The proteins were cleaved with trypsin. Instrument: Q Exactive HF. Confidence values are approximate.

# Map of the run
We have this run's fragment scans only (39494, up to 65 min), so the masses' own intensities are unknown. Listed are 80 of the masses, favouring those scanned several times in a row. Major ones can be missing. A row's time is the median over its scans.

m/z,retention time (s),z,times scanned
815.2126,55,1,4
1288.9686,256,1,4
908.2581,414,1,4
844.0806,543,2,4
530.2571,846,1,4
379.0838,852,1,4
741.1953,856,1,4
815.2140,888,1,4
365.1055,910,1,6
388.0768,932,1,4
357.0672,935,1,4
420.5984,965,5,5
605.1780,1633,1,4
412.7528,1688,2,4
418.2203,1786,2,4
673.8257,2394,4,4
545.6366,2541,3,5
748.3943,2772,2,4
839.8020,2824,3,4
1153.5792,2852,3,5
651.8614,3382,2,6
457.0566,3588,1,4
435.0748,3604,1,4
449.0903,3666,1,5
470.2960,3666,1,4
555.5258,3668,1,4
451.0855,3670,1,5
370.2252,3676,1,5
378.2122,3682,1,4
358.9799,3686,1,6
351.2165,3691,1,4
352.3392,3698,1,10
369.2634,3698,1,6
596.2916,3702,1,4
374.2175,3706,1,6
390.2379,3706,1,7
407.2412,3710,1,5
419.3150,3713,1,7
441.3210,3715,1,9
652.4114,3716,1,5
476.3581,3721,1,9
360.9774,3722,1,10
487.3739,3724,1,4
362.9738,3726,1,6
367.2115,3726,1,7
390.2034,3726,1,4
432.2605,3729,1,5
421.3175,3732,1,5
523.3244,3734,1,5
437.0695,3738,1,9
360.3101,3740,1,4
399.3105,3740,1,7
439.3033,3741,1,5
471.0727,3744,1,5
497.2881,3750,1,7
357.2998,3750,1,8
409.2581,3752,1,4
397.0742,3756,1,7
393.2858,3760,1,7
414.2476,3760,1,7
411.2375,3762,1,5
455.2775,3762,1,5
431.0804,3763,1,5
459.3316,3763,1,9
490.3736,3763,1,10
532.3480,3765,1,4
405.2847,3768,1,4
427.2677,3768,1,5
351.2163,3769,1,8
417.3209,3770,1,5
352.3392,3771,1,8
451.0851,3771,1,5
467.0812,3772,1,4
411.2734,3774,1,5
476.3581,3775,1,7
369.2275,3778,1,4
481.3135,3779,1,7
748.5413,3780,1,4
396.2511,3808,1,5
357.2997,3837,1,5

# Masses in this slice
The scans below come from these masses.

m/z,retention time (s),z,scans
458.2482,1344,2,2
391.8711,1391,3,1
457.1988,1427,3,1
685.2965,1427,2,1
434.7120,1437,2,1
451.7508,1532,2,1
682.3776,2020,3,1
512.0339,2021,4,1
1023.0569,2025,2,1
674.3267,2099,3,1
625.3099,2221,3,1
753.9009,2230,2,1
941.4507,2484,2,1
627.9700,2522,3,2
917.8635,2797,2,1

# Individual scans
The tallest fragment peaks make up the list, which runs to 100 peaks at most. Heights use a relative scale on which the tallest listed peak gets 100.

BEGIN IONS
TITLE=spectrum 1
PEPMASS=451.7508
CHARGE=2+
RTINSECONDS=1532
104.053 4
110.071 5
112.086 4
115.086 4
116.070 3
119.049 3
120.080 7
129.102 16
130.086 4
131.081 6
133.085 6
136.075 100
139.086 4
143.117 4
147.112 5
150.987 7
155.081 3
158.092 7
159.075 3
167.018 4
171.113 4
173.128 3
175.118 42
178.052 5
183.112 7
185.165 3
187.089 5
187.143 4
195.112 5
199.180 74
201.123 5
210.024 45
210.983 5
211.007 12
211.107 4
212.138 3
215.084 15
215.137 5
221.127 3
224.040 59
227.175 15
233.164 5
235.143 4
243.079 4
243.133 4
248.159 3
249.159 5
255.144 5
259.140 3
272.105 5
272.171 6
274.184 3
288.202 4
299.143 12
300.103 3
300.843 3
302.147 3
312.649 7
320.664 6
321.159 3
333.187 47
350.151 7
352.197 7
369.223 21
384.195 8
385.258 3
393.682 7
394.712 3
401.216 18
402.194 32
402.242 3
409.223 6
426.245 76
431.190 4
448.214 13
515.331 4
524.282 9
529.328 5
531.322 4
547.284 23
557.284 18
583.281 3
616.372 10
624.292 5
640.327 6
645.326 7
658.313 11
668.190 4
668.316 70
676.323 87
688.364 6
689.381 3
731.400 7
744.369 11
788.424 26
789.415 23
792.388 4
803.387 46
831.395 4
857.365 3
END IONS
Sequences that fit: {"LIEVDGTR": "99%"}
Labelled peaks: 112.086 immonium R-NH3, 158.092 y1-NH3, 175.118 y1, 199.180 a2, 227.175 b2, 259.140 y2-NH3, 333.187 y3, 431.190 y4-NH3, 448.214 y4, 547.284 y5, 658.313 y6-H2O, 676.323 y6, 789.415 y7

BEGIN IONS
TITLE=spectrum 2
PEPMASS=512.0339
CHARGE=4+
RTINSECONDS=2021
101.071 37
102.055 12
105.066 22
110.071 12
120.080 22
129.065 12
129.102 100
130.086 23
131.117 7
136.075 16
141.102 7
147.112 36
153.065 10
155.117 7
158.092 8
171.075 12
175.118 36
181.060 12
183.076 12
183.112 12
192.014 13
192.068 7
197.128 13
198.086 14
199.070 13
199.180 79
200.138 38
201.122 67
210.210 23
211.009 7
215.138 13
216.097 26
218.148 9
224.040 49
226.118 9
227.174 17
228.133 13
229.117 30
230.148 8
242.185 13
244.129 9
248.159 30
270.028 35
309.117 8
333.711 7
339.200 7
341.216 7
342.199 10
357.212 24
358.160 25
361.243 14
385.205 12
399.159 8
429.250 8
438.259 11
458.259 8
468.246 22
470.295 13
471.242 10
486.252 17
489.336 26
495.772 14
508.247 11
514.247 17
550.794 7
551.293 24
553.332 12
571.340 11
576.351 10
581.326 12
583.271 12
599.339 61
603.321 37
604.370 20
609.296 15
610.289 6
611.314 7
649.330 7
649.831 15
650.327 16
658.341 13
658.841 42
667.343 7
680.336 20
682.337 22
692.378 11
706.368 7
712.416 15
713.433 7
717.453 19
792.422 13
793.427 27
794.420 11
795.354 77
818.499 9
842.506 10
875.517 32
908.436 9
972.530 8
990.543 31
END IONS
Sequences that fit: {"LKDLEIQSQDGTLDKLTK": "99%"}
Labelled peaks: 101.071 immonium Q, 102.055 immonium E, 129.102 y1-H2O, 130.086 y1-NH3, 147.112 y1, 230.148 y2-H2O, 242.185 b2, 248.159 y2, 339.200 b3-H2O, 357.212 b3, 358.160 internal-DLE, 361.243 y3, 429.250 y8-H2O++, 438.259 y8++, 458.259 internal-TLDK, 470.295 b4, 471.242 internal-DLEI, 486.252 internal-KDLE, 489.336 y4, 495.772 y9++, 550.794 y10-H2O++, 551.293 y10-NH3++, 571.340 a5, 581.326 b5-H2O, 599.339 b5, 603.321 y11++, 604.370 y5, 658.341 y12-H2O++, 658.841 y12-NH3++, 667.343 y12++, 712.416 b6, 717.453 y6, 818.499 y7, 875.517 y8, 972.530 y9-H2O, 990.543 y9

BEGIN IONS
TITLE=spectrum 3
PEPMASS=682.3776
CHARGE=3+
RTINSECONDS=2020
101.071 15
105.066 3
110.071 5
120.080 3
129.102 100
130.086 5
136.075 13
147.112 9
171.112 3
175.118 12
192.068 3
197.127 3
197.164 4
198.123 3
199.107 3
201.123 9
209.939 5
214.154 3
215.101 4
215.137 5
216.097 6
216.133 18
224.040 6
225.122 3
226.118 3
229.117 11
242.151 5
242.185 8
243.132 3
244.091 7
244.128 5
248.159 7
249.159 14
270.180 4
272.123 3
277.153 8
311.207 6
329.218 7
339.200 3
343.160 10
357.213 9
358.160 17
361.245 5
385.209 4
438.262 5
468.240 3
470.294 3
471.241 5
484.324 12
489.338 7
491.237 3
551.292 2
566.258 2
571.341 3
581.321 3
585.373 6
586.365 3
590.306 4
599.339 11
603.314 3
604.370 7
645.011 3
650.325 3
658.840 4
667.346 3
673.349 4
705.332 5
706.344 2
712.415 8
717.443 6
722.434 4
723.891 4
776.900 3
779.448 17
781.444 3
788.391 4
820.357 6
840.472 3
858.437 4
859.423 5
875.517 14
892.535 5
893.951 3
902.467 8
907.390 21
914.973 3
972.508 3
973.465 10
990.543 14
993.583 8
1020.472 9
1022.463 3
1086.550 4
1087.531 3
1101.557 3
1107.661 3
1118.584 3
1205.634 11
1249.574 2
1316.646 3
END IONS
The same neutral mass as scan 2, at another charge and at about the same time. Shared peaks include scan 2's y4, y5, y6, y8, y8++, y9, y11++ and y12++.
Sequences that fit: {"LKDLEIQSQDGTLDKLTK": "99%"}
Labelled peaks: 101.071 immonium Q, 129.102 y1-H2O, 130.086 y1-NH3, 147.112 y1, 242.185 b2, 248.159 y2, 329.218 a3, 339.200 b3-H2O, 357.213 b3, 358.160 internal-DLE, 361.245 y3, 438.262 y8++, 470.294 b4, 471.241 internal-DLEI, 489.338 y4, 551.292 y10-NH3++, 571.341 a5, 581.321 b5-H2O, 599.339 b5, 603.314 y11++, 604.370 y5, 658.840 y12-NH3++, 667.346 y12++, 712.415 b6, 717.443 y6, 723.891 y13++, 840.472 b7, 875.517 y8, 893.951 y16-NH3++, 902.467 y16++, 990.543 y9, 1101.557 y10-NH3, 1118.584 y10, 1205.634 y11, 1316.646 y12-NH3
Probably co-isolated: LYINADNEAAIR (2+, m/z 681.85): 175.118 y1, 277.153 b2, 788.391 y7, 859.423 y8, 973.465 y9, 1086.550 y10

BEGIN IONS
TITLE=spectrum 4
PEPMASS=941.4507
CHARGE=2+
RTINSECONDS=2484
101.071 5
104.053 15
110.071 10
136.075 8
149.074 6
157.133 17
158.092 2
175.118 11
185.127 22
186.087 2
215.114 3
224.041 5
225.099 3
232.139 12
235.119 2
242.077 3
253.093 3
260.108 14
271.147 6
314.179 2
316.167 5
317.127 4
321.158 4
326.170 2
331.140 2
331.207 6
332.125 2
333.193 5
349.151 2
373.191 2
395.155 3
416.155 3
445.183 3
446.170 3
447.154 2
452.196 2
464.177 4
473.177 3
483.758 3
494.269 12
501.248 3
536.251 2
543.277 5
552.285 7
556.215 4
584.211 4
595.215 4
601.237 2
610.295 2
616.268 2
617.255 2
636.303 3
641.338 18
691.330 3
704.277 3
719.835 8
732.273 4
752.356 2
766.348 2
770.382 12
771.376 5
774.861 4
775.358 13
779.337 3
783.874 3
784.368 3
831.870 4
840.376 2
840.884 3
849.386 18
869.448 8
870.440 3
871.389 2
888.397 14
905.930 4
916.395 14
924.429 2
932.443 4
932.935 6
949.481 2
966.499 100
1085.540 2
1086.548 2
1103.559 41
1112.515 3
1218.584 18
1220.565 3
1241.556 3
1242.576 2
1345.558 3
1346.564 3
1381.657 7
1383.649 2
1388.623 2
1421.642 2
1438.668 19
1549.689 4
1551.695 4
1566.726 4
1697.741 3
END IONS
Sequences that fit: {"ALMQGYDHPVEFYVGR": "99%"}
Labelled peaks: 101.071 immonium Q, 104.053 immonium M, 110.071 immonium H, 136.075 immonium Y, 157.133 a2, 158.092 y1-NH3, 175.118 y1, 185.127 b2, 186.087 internal-QG, 215.114 y2-NH3, 225.099 internal-DH-CO, 232.139 y2, 235.119 internal-HP, 253.093 internal-DH, 260.108 internal-MQ, 314.179 y3-NH3, 316.167 b3, 317.127 internal-MQG, 326.170 internal-PVE, 331.207 y3, 349.151 internal-QGY, 373.191 internal-LMQ, 416.155 internal-YDH, 464.177 internal-QGYD, 473.177 internal-GYDH, 483.758 y8++, 494.269 y4, 501.248 b5, 543.277 y9-H2O++, 552.285 y9++, 636.303 internal-PVEFY, 641.338 y5, 691.330 y11++, 719.835 y12++, 770.382 y6, 774.861 y13-H2O++, 775.358 y13-NH3++, 779.337 b7, 783.874 y13++, 784.368 y13++ M+1, 840.376 y14-H2O++, 840.884 y14-H2O++ M+1, 849.386 y14++, 869.448 y7, 888.397 a8, 905.930 y15++, 916.395 b8, 932.443 precursor-H2O++, 932.935 precursor-NH3++, 949.481 y8-NH3, 966.499 y8, 1085.540 y9-H2O, 1086.548 y9-H2O M+1, 1103.559 y9, 1112.515 b10, 1218.584 y10, 1241.556 b11, 1381.657 y11, 1388.623 b12, 1421.642 y12-NH3, 1438.668 y12, 1549.689 y13-NH3, 1551.695 b13, 1566.726 y13

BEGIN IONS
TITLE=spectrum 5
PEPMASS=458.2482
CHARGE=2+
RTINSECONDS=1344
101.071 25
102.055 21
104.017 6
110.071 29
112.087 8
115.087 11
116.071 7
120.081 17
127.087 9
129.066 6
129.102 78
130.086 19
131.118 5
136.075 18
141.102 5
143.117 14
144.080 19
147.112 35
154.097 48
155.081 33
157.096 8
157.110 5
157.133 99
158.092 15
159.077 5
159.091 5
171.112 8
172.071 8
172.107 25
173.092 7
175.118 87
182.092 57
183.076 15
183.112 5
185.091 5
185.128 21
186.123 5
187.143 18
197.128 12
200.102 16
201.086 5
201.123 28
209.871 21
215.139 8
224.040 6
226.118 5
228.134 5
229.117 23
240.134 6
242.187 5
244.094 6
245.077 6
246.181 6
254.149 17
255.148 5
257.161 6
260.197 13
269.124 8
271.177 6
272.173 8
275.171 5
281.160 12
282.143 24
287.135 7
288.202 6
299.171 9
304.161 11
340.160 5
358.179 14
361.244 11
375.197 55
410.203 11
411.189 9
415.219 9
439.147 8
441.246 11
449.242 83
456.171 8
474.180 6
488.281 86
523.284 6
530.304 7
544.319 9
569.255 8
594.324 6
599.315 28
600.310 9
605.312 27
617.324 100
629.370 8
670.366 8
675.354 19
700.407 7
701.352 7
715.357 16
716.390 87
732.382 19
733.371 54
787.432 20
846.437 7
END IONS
Sequences that fit: {"QAVELAER": "99%"}
Labelled peaks: 101.071 a1, 102.055 immonium E, 112.087 immonium R-NH3, 143.117 internal-AV-CO, 157.133 internal-LA-CO, 158.092 y1-NH3, 171.112 internal-AV, 172.107 a2, 173.092 internal-AE-CO, 175.118 y1, 182.092 b2-H2O, 183.076 b2-NH3, 185.128 internal-LA, 200.102 b2, 201.086 internal-AE, 201.123 internal-VE-CO, 229.117 internal-VE, 271.177 a3, 281.160 b3-H2O, 282.143 b3-NH3, 287.135 y2-NH3, 299.171 b3, 304.161 y2, 375.197 y3, 410.203 b4-H2O, 411.189 b4-NH3, 449.242 precursor-H2O++, 488.281 y4, 523.284 b5-H2O, 594.324 b6-H2O, 599.315 y5-H2O, 617.324 y5, 716.390 y6, 787.432 y7

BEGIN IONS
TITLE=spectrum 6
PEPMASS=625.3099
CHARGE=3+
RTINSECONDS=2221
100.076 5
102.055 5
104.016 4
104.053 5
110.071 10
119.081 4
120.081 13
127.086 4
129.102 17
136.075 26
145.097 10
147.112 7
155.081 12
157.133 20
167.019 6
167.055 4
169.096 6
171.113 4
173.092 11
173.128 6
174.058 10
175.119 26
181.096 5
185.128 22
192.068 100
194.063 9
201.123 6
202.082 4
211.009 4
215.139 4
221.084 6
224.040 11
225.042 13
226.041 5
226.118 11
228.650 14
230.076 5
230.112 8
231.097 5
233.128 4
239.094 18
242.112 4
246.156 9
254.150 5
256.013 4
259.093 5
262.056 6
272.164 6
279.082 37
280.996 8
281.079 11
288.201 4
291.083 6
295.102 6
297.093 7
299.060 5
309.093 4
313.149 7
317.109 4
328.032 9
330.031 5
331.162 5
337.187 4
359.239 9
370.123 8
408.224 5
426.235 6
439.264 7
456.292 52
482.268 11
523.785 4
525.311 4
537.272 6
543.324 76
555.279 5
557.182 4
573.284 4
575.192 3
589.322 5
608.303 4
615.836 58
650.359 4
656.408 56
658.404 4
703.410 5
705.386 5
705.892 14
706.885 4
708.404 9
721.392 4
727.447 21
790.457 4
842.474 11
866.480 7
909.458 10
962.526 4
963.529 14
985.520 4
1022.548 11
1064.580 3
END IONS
Sequences that fit: {"ATASLEEESNDALSPAIR": "99%"}
Labelled peaks: 102.055 immonium E, 145.097 a2, 155.081 b2-H2O, 173.092 b2, 175.119 y1, 226.118 b3-H2O, 228.650 y4++, 272.164 y5++, 288.201 y2, 313.149 b4-H2O, 317.109 internal-SND, 331.162 b4, 359.239 y3, 426.235 b5-H2O, 439.264 y4-NH3, 456.292 y4, 525.311 y5-H2O, 543.324 y5, 555.279 b6-H2O, 573.284 b6, 656.408 y6, 727.447 y7, 842.474 y8

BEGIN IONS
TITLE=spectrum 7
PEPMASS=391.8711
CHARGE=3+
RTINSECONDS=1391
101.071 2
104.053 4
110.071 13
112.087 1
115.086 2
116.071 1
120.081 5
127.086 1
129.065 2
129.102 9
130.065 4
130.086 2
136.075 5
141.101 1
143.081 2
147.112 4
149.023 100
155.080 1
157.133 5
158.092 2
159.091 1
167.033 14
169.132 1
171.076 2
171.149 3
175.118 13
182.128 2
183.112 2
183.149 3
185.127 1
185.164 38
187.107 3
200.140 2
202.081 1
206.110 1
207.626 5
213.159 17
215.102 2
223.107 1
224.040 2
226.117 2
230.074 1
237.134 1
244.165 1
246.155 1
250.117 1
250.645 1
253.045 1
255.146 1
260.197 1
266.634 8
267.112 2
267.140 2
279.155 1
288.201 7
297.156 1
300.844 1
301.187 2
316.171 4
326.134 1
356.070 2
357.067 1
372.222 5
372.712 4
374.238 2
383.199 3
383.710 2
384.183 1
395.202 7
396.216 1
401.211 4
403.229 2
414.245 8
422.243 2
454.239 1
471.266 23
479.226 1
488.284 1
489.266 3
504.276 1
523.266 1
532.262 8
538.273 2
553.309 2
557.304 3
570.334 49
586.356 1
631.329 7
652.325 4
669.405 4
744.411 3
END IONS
Sequences that fit: {"NTDVIVHGYR": "50%", "NTDVLVHGYR": "50%"}
I/L variants: identical fragment masses.
Labelled peaks, taking the likeliest candidate: 110.071 immonium H, 112.087 immonium R-NH3, 136.075 immonium Y, 158.092 y1-NH3, 175.118 y1, 266.634 y4++, 316.171 y5++, 372.712 y6++, 395.202 y3, 422.243 y7++, 532.262 y4, 631.329 y5, 744.411 y6

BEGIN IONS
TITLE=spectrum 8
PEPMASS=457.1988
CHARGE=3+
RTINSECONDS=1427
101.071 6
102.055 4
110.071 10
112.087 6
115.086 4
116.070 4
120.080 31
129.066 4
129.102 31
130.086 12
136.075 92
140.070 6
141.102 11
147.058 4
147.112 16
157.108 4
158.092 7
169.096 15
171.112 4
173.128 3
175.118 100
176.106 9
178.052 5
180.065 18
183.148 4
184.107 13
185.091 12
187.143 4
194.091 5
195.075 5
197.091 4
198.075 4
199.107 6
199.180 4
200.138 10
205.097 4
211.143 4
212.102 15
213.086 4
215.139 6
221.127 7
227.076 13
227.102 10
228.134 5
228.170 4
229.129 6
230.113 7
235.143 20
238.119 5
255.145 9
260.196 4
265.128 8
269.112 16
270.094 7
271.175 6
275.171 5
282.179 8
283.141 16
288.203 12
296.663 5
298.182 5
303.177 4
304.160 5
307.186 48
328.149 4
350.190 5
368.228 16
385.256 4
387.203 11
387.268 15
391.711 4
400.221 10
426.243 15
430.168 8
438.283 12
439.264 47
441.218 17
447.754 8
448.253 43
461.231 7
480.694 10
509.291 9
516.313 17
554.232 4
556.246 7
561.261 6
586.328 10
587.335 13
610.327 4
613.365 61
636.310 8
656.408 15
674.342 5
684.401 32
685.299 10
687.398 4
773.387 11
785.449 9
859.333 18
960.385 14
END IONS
Sequences that fit: {"VYFTC[+71.0371]EDHER": "90%"}
Labelled peaks: 102.055 immonium E, 110.071 immonium H, 112.087 immonium R-NH3, 120.080 immonium F, 136.075 immonium Y, 157.108 y1-H2O, 158.092 y1-NH3, 175.118 y1, 235.143 a2, 304.160 y2, 430.168 y6++, 441.218 y3, 480.694 y7++, 554.232 y8++, 556.246 y4, 685.299 b5, 859.333 y6, 960.385 y7

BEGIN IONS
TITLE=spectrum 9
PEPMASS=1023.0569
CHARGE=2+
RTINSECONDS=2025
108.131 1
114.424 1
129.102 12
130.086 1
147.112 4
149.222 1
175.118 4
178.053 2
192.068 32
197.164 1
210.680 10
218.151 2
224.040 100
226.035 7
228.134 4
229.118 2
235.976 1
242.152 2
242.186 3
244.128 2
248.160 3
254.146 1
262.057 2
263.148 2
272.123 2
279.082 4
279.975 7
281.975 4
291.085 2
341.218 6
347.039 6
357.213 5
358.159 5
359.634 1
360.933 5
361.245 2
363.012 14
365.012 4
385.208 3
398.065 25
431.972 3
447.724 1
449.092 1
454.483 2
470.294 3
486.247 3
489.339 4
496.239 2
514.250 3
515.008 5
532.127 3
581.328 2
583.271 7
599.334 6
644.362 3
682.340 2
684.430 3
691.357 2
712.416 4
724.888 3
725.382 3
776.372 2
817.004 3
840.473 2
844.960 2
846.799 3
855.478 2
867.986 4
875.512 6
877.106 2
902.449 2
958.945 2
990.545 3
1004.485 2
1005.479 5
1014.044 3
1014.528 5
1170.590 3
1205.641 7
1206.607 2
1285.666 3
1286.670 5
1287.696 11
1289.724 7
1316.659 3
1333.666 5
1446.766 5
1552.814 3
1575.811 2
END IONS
The same neutral mass as scan 2, in a different charge state and at about the same time. Shared peaks include that scan's b5, b6, y1, y2, y3, y4, y8 and y9.
Sequences that fit: {"LKDLEIQSQDGTLDKLTK": "99%"}
Labelled peaks: 129.102 y1-H2O, 130.086 y1-NH3, 147.112 y1, 242.186 b2, 248.160 y2, 357.213 b3, 361.245 y3, 470.294 b4, 489.339 y4, 581.328 b5-H2O, 599.334 b5, 684.430 a6, 712.416 b6, 840.473 b7, 844.960 y15++, 875.512 y8, 990.545 y9, 1014.044 precursor-H2O++, 1014.528 precursor-NH3++, 1170.590 b10, 1205.641 y11, 1316.659 y12-NH3, 1446.766 y13, 1575.811 y14

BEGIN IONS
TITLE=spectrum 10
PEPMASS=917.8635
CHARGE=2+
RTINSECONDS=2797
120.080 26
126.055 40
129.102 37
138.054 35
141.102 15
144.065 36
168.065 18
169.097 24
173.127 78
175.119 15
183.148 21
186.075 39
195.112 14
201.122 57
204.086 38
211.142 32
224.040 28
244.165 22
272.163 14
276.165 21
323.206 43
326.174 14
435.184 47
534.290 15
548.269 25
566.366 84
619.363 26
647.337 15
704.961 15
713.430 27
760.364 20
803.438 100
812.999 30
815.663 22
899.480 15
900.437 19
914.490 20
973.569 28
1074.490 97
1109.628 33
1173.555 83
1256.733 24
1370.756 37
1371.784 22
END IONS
Sequences that fit: none found

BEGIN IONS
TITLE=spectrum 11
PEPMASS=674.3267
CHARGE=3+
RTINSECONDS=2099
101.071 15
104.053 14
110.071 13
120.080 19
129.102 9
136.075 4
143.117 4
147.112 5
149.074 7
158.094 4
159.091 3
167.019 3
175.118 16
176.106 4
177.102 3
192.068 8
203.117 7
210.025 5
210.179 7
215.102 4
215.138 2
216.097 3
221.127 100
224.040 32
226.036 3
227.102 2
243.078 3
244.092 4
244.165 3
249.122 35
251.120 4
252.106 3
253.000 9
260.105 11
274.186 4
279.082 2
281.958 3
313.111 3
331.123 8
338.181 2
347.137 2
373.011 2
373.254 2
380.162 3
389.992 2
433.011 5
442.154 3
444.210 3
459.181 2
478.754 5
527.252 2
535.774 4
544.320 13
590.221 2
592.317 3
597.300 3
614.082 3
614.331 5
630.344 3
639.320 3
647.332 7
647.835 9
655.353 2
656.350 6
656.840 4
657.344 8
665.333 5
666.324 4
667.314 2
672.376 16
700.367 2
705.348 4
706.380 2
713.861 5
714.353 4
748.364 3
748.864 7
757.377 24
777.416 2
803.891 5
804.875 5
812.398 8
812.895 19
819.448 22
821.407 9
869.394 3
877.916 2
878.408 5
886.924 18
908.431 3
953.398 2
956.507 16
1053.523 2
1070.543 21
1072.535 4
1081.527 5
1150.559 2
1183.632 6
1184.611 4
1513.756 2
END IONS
Sequences that fit: {"TFMQSDQINHFQGNVVR": "99%"}
Labelled peaks: 101.071 immonium Q, 104.053 immonium M, 110.071 immonium H, 120.080 immonium F, 158.094 y1-NH3, 175.118 y1, 216.097 internal-QS, 221.127 a2, 244.092 internal-DQ, 249.122 b2, 252.106 internal-NH, 260.105 internal-MQ, 274.186 y2, 313.111 internal-QSD-H2O, 331.123 internal-QSD, 347.137 internal-MQS, 373.254 y3, 380.162 b3, 444.210 internal-SDQI, 459.181 internal-QSDQ, 478.754 y8++, 535.774 y9++, 544.320 y5, 592.317 y10++, 647.835 y11-NH3++, 655.353 y6-NH3, 656.350 y11++, 672.376 y6, 705.348 y12-NH3++, 713.861 y12++, 748.364 y13-H2O++, 748.864 y13-NH3++, 757.377 y13++, 812.398 y14-H2O++, 812.895 y14-NH3++, 819.448 y7, 821.407 y14++, 877.916 y15-H2O++, 878.408 y15-NH3++, 886.924 y15++, 956.507 y8, 1053.523 y9-NH3, 1070.543 y9, 1183.632 y10, 1513.756 y13

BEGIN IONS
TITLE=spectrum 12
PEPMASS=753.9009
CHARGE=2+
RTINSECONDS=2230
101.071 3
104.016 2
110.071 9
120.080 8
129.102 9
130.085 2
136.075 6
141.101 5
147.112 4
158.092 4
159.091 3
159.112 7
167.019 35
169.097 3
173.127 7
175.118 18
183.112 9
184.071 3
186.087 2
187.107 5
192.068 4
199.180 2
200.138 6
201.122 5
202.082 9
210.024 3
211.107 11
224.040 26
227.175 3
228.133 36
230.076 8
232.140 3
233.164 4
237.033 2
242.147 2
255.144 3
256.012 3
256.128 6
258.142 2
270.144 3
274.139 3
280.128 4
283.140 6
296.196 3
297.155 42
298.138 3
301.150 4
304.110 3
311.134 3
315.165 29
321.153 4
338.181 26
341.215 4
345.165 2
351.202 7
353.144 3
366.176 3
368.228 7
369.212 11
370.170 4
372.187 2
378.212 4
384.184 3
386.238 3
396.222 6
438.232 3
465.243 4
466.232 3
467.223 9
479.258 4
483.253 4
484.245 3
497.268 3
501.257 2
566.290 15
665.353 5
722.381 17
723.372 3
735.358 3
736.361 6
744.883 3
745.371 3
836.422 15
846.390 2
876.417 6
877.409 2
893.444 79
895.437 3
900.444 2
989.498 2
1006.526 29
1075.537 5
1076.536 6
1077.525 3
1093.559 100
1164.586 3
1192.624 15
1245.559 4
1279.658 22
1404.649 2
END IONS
Sequences that fit: {"LNSVSLGNGVVEYR": "99%"}
Labelled peaks: 136.075 immonium Y, 158.092 y1-NH3, 159.112 internal-SV-CO, 169.097 internal-SV-H2O, 173.127 internal-SL-CO, 175.118 y1, 183.112 internal-SL-H2O, 184.071 internal-NS-H2O, 187.107 internal-SV, 200.138 a2, 201.122 internal-SL, 202.082 internal-NS, 211.107 b2-NH3, 228.133 b2, 256.128 internal-SVS-H2O, 258.142 internal-SLG, 274.139 internal-SVS, 283.140 internal-NSV-H2O, 297.155 b3-H2O, 298.138 b3-NH3, 301.150 internal-NSV, 315.165 b3, 321.153 y2-NH3, 338.181 y2, 372.187 internal-SLGN, 396.222 b4-H2O, 467.223 y3, 483.253 b5-H2O, 566.290 y4, 665.353 y5, 722.381 y6, 744.883 precursor-H2O++, 836.422 y7, 876.417 y8-NH3, 893.444 y8, 989.498 y9-NH3, 1006.526 y9, 1076.536 y10-NH3, 1093.559 y10, 1192.624 y11, 1279.658 y12

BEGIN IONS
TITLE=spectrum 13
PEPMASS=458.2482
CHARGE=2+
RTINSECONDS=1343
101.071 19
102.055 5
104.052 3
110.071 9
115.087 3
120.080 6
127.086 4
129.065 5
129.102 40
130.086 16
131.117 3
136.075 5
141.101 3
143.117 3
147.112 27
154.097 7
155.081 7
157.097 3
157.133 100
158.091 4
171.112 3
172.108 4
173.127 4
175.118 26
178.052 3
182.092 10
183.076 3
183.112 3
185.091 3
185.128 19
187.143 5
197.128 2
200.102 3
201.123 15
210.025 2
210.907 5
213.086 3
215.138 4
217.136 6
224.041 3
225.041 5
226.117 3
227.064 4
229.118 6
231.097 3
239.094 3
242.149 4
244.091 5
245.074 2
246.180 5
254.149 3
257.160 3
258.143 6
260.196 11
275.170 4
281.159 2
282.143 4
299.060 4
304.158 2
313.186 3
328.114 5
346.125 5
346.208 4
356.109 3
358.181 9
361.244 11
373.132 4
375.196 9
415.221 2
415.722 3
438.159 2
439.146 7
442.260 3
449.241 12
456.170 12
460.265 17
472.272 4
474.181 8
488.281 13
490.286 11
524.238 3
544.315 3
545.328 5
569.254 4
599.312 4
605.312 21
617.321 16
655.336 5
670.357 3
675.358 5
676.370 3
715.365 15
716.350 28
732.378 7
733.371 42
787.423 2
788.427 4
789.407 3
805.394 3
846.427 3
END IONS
Same precursor as scan 5 and at about the same time. Recurring here: scan 5's b2, y1, y2, y3, y4, y5 and y7.
Sequences that fit: {"QAVELAER": "99%"}
Labelled peaks: 101.071 a1, 102.055 immonium E, 158.091 y1-NH3, 172.108 a2, 175.118 y1, 182.092 b2-H2O, 183.076 b2-NH3, 200.102 b2, 281.159 b3-H2O, 282.143 b3-NH3, 304.158 y2, 375.196 y3, 449.241 precursor-H2O++, 488.281 y4, 599.312 y5-H2O, 617.321 y5, 787.423 y7

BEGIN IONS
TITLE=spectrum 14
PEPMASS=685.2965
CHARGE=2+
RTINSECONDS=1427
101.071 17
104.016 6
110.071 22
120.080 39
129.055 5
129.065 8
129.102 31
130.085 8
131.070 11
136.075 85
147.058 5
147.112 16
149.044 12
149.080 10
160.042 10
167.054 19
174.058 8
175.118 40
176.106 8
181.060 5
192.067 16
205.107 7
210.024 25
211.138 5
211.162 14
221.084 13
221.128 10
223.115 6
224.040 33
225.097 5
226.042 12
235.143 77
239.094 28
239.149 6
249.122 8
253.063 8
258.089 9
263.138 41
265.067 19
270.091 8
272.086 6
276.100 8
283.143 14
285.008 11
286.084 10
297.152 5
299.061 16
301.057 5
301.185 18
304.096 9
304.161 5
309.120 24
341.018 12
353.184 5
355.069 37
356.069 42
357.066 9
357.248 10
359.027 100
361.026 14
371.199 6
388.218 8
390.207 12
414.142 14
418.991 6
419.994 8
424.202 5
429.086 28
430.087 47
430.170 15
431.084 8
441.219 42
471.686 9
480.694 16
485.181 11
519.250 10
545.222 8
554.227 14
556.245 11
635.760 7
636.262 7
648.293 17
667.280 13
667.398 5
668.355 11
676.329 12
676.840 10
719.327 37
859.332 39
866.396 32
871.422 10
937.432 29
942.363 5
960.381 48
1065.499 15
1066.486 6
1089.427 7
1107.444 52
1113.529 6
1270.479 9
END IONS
The same neutral mass as scan 8, in a different charge state and at about the same time. The peaks in common include that scan's y2, y3, y4, y6, y6++, y7, y7++ and y8++.
Sequences that fit: {"VYFTC[+71.0371]EDHER": "90%"}
Labelled peaks: 110.071 immonium H, 120.080 immonium F, 136.075 immonium Y, 175.118 y1, 235.143 a2, 263.138 b2, 304.161 y2, 430.170 y6++, 441.219 y3, 471.686 y7-H2O++, 480.694 y7++, 545.222 y8-H2O++, 554.227 y8++, 556.245 y4, 635.760 y9++, 636.262 y9++ M+1, 859.332 y6, 942.363 y7-H2O, 960.381 y7, 1107.444 y8

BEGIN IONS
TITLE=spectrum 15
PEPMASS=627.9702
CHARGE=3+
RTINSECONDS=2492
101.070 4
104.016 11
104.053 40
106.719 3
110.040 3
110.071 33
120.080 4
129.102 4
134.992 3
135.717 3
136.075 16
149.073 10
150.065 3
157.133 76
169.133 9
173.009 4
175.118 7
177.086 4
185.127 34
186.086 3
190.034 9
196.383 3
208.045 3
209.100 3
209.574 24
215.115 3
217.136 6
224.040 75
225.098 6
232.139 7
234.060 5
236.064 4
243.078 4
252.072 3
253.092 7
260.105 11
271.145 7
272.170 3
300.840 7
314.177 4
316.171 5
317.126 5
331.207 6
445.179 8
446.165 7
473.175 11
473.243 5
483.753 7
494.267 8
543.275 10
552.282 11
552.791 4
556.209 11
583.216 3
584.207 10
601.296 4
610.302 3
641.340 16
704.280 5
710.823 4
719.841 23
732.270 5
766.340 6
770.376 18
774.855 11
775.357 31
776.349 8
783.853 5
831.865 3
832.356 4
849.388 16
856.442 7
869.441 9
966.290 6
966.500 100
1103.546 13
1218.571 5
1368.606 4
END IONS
Same neutral mass as scan 4, at another charge and at about the same time. Shared peaks include scan 4's y7, y8, y8++, y9, y9++, y10, y12++ and y14++.
Sequences that fit: {"ALMQGYDHPVEFYVGR": "99%"}
Labelled peaks: 101.070 immonium Q, 104.053 immonium M, 110.071 immonium H, 120.080 immonium F, 136.075 immonium Y, 157.133 a2, 175.118 y1, 185.127 b2, 186.086 internal-QG, 215.115 y2-NH3, 225.098 internal-DH-CO, 232.139 y2, 253.092 internal-DH, 260.105 internal-MQ, 314.177 y3-NH3, 316.171 b3, 317.126 internal-MQG, 331.207 y3, 473.175 internal-GYDH, 483.753 y8++, 494.267 y4, 543.275 y9-H2O++, 552.282 y9++, 601.296 y10-NH3++, 641.340 y5, 710.823 y12-H2O++, 719.841 y12++, 770.376 y6, 774.855 y13-H2O++, 775.357 y13-NH3++, 776.349 b13++, 783.853 y13++, 849.388 y14++, 869.441 y7, 966.500 y8, 1103.546 y9, 1218.571 y10

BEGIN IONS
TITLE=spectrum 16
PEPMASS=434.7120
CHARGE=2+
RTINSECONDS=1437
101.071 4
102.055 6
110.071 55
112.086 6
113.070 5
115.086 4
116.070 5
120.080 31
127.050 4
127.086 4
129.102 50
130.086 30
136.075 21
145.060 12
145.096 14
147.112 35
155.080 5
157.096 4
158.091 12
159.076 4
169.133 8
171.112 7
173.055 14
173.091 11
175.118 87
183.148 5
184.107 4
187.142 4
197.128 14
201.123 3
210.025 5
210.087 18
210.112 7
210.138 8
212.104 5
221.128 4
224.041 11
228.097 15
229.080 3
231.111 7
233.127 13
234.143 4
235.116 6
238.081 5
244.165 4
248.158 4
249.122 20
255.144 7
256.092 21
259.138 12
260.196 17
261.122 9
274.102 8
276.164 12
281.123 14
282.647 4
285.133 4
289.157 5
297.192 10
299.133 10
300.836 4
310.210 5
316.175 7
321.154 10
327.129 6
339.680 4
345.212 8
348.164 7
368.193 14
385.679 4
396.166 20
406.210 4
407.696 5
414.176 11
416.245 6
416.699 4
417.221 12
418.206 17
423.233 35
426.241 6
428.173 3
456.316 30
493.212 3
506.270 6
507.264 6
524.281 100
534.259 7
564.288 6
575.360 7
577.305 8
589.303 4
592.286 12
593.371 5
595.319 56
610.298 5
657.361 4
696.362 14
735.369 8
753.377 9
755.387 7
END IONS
Sequences that fit: {"DGTRYEK": "35%"}
Labelled peaks: 102.055 immonium E, 112.086 immonium R-NH3, 129.102 y1-H2O, 130.086 y1-NH3, 136.075 immonium Y, 145.060 a2, 147.112 y1, 173.055 b2, 256.092 b3-H2O, 274.102 b3, 289.157 y4-H2O++, 339.680 y5-H2O++, 368.193 y6-H2O++, 577.305 y4-H2O, 595.319 y4, 696.362 y5, 735.369 y6-H2O, 753.377 y6

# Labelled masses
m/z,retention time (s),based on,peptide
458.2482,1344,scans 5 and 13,QAVELAER
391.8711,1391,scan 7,NTDVIVHGYR (I or L uncertain)
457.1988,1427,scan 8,VYFTC[+71.0371]EDHER
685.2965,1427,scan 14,VYFTC[+71.0371]EDHER
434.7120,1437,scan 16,DGTRYEK (only a guess)
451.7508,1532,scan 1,LIEVDGTR
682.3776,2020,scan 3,LKDLEIQSQDGTLDKLTK
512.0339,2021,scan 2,LKDLEIQSQDGTLDKLTK
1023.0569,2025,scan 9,LKDLEIQSQDGTLDKLTK
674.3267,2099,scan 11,TFMQSDQINHFQGNVVR
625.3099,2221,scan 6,ATASLEEESNDALSPAIR
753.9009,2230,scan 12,LNSVSLGNGVVEYR
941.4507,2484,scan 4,ALMQGYDHPVEFYVGR
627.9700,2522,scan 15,ALMQGYDHPVEFYVGR
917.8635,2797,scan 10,not assigned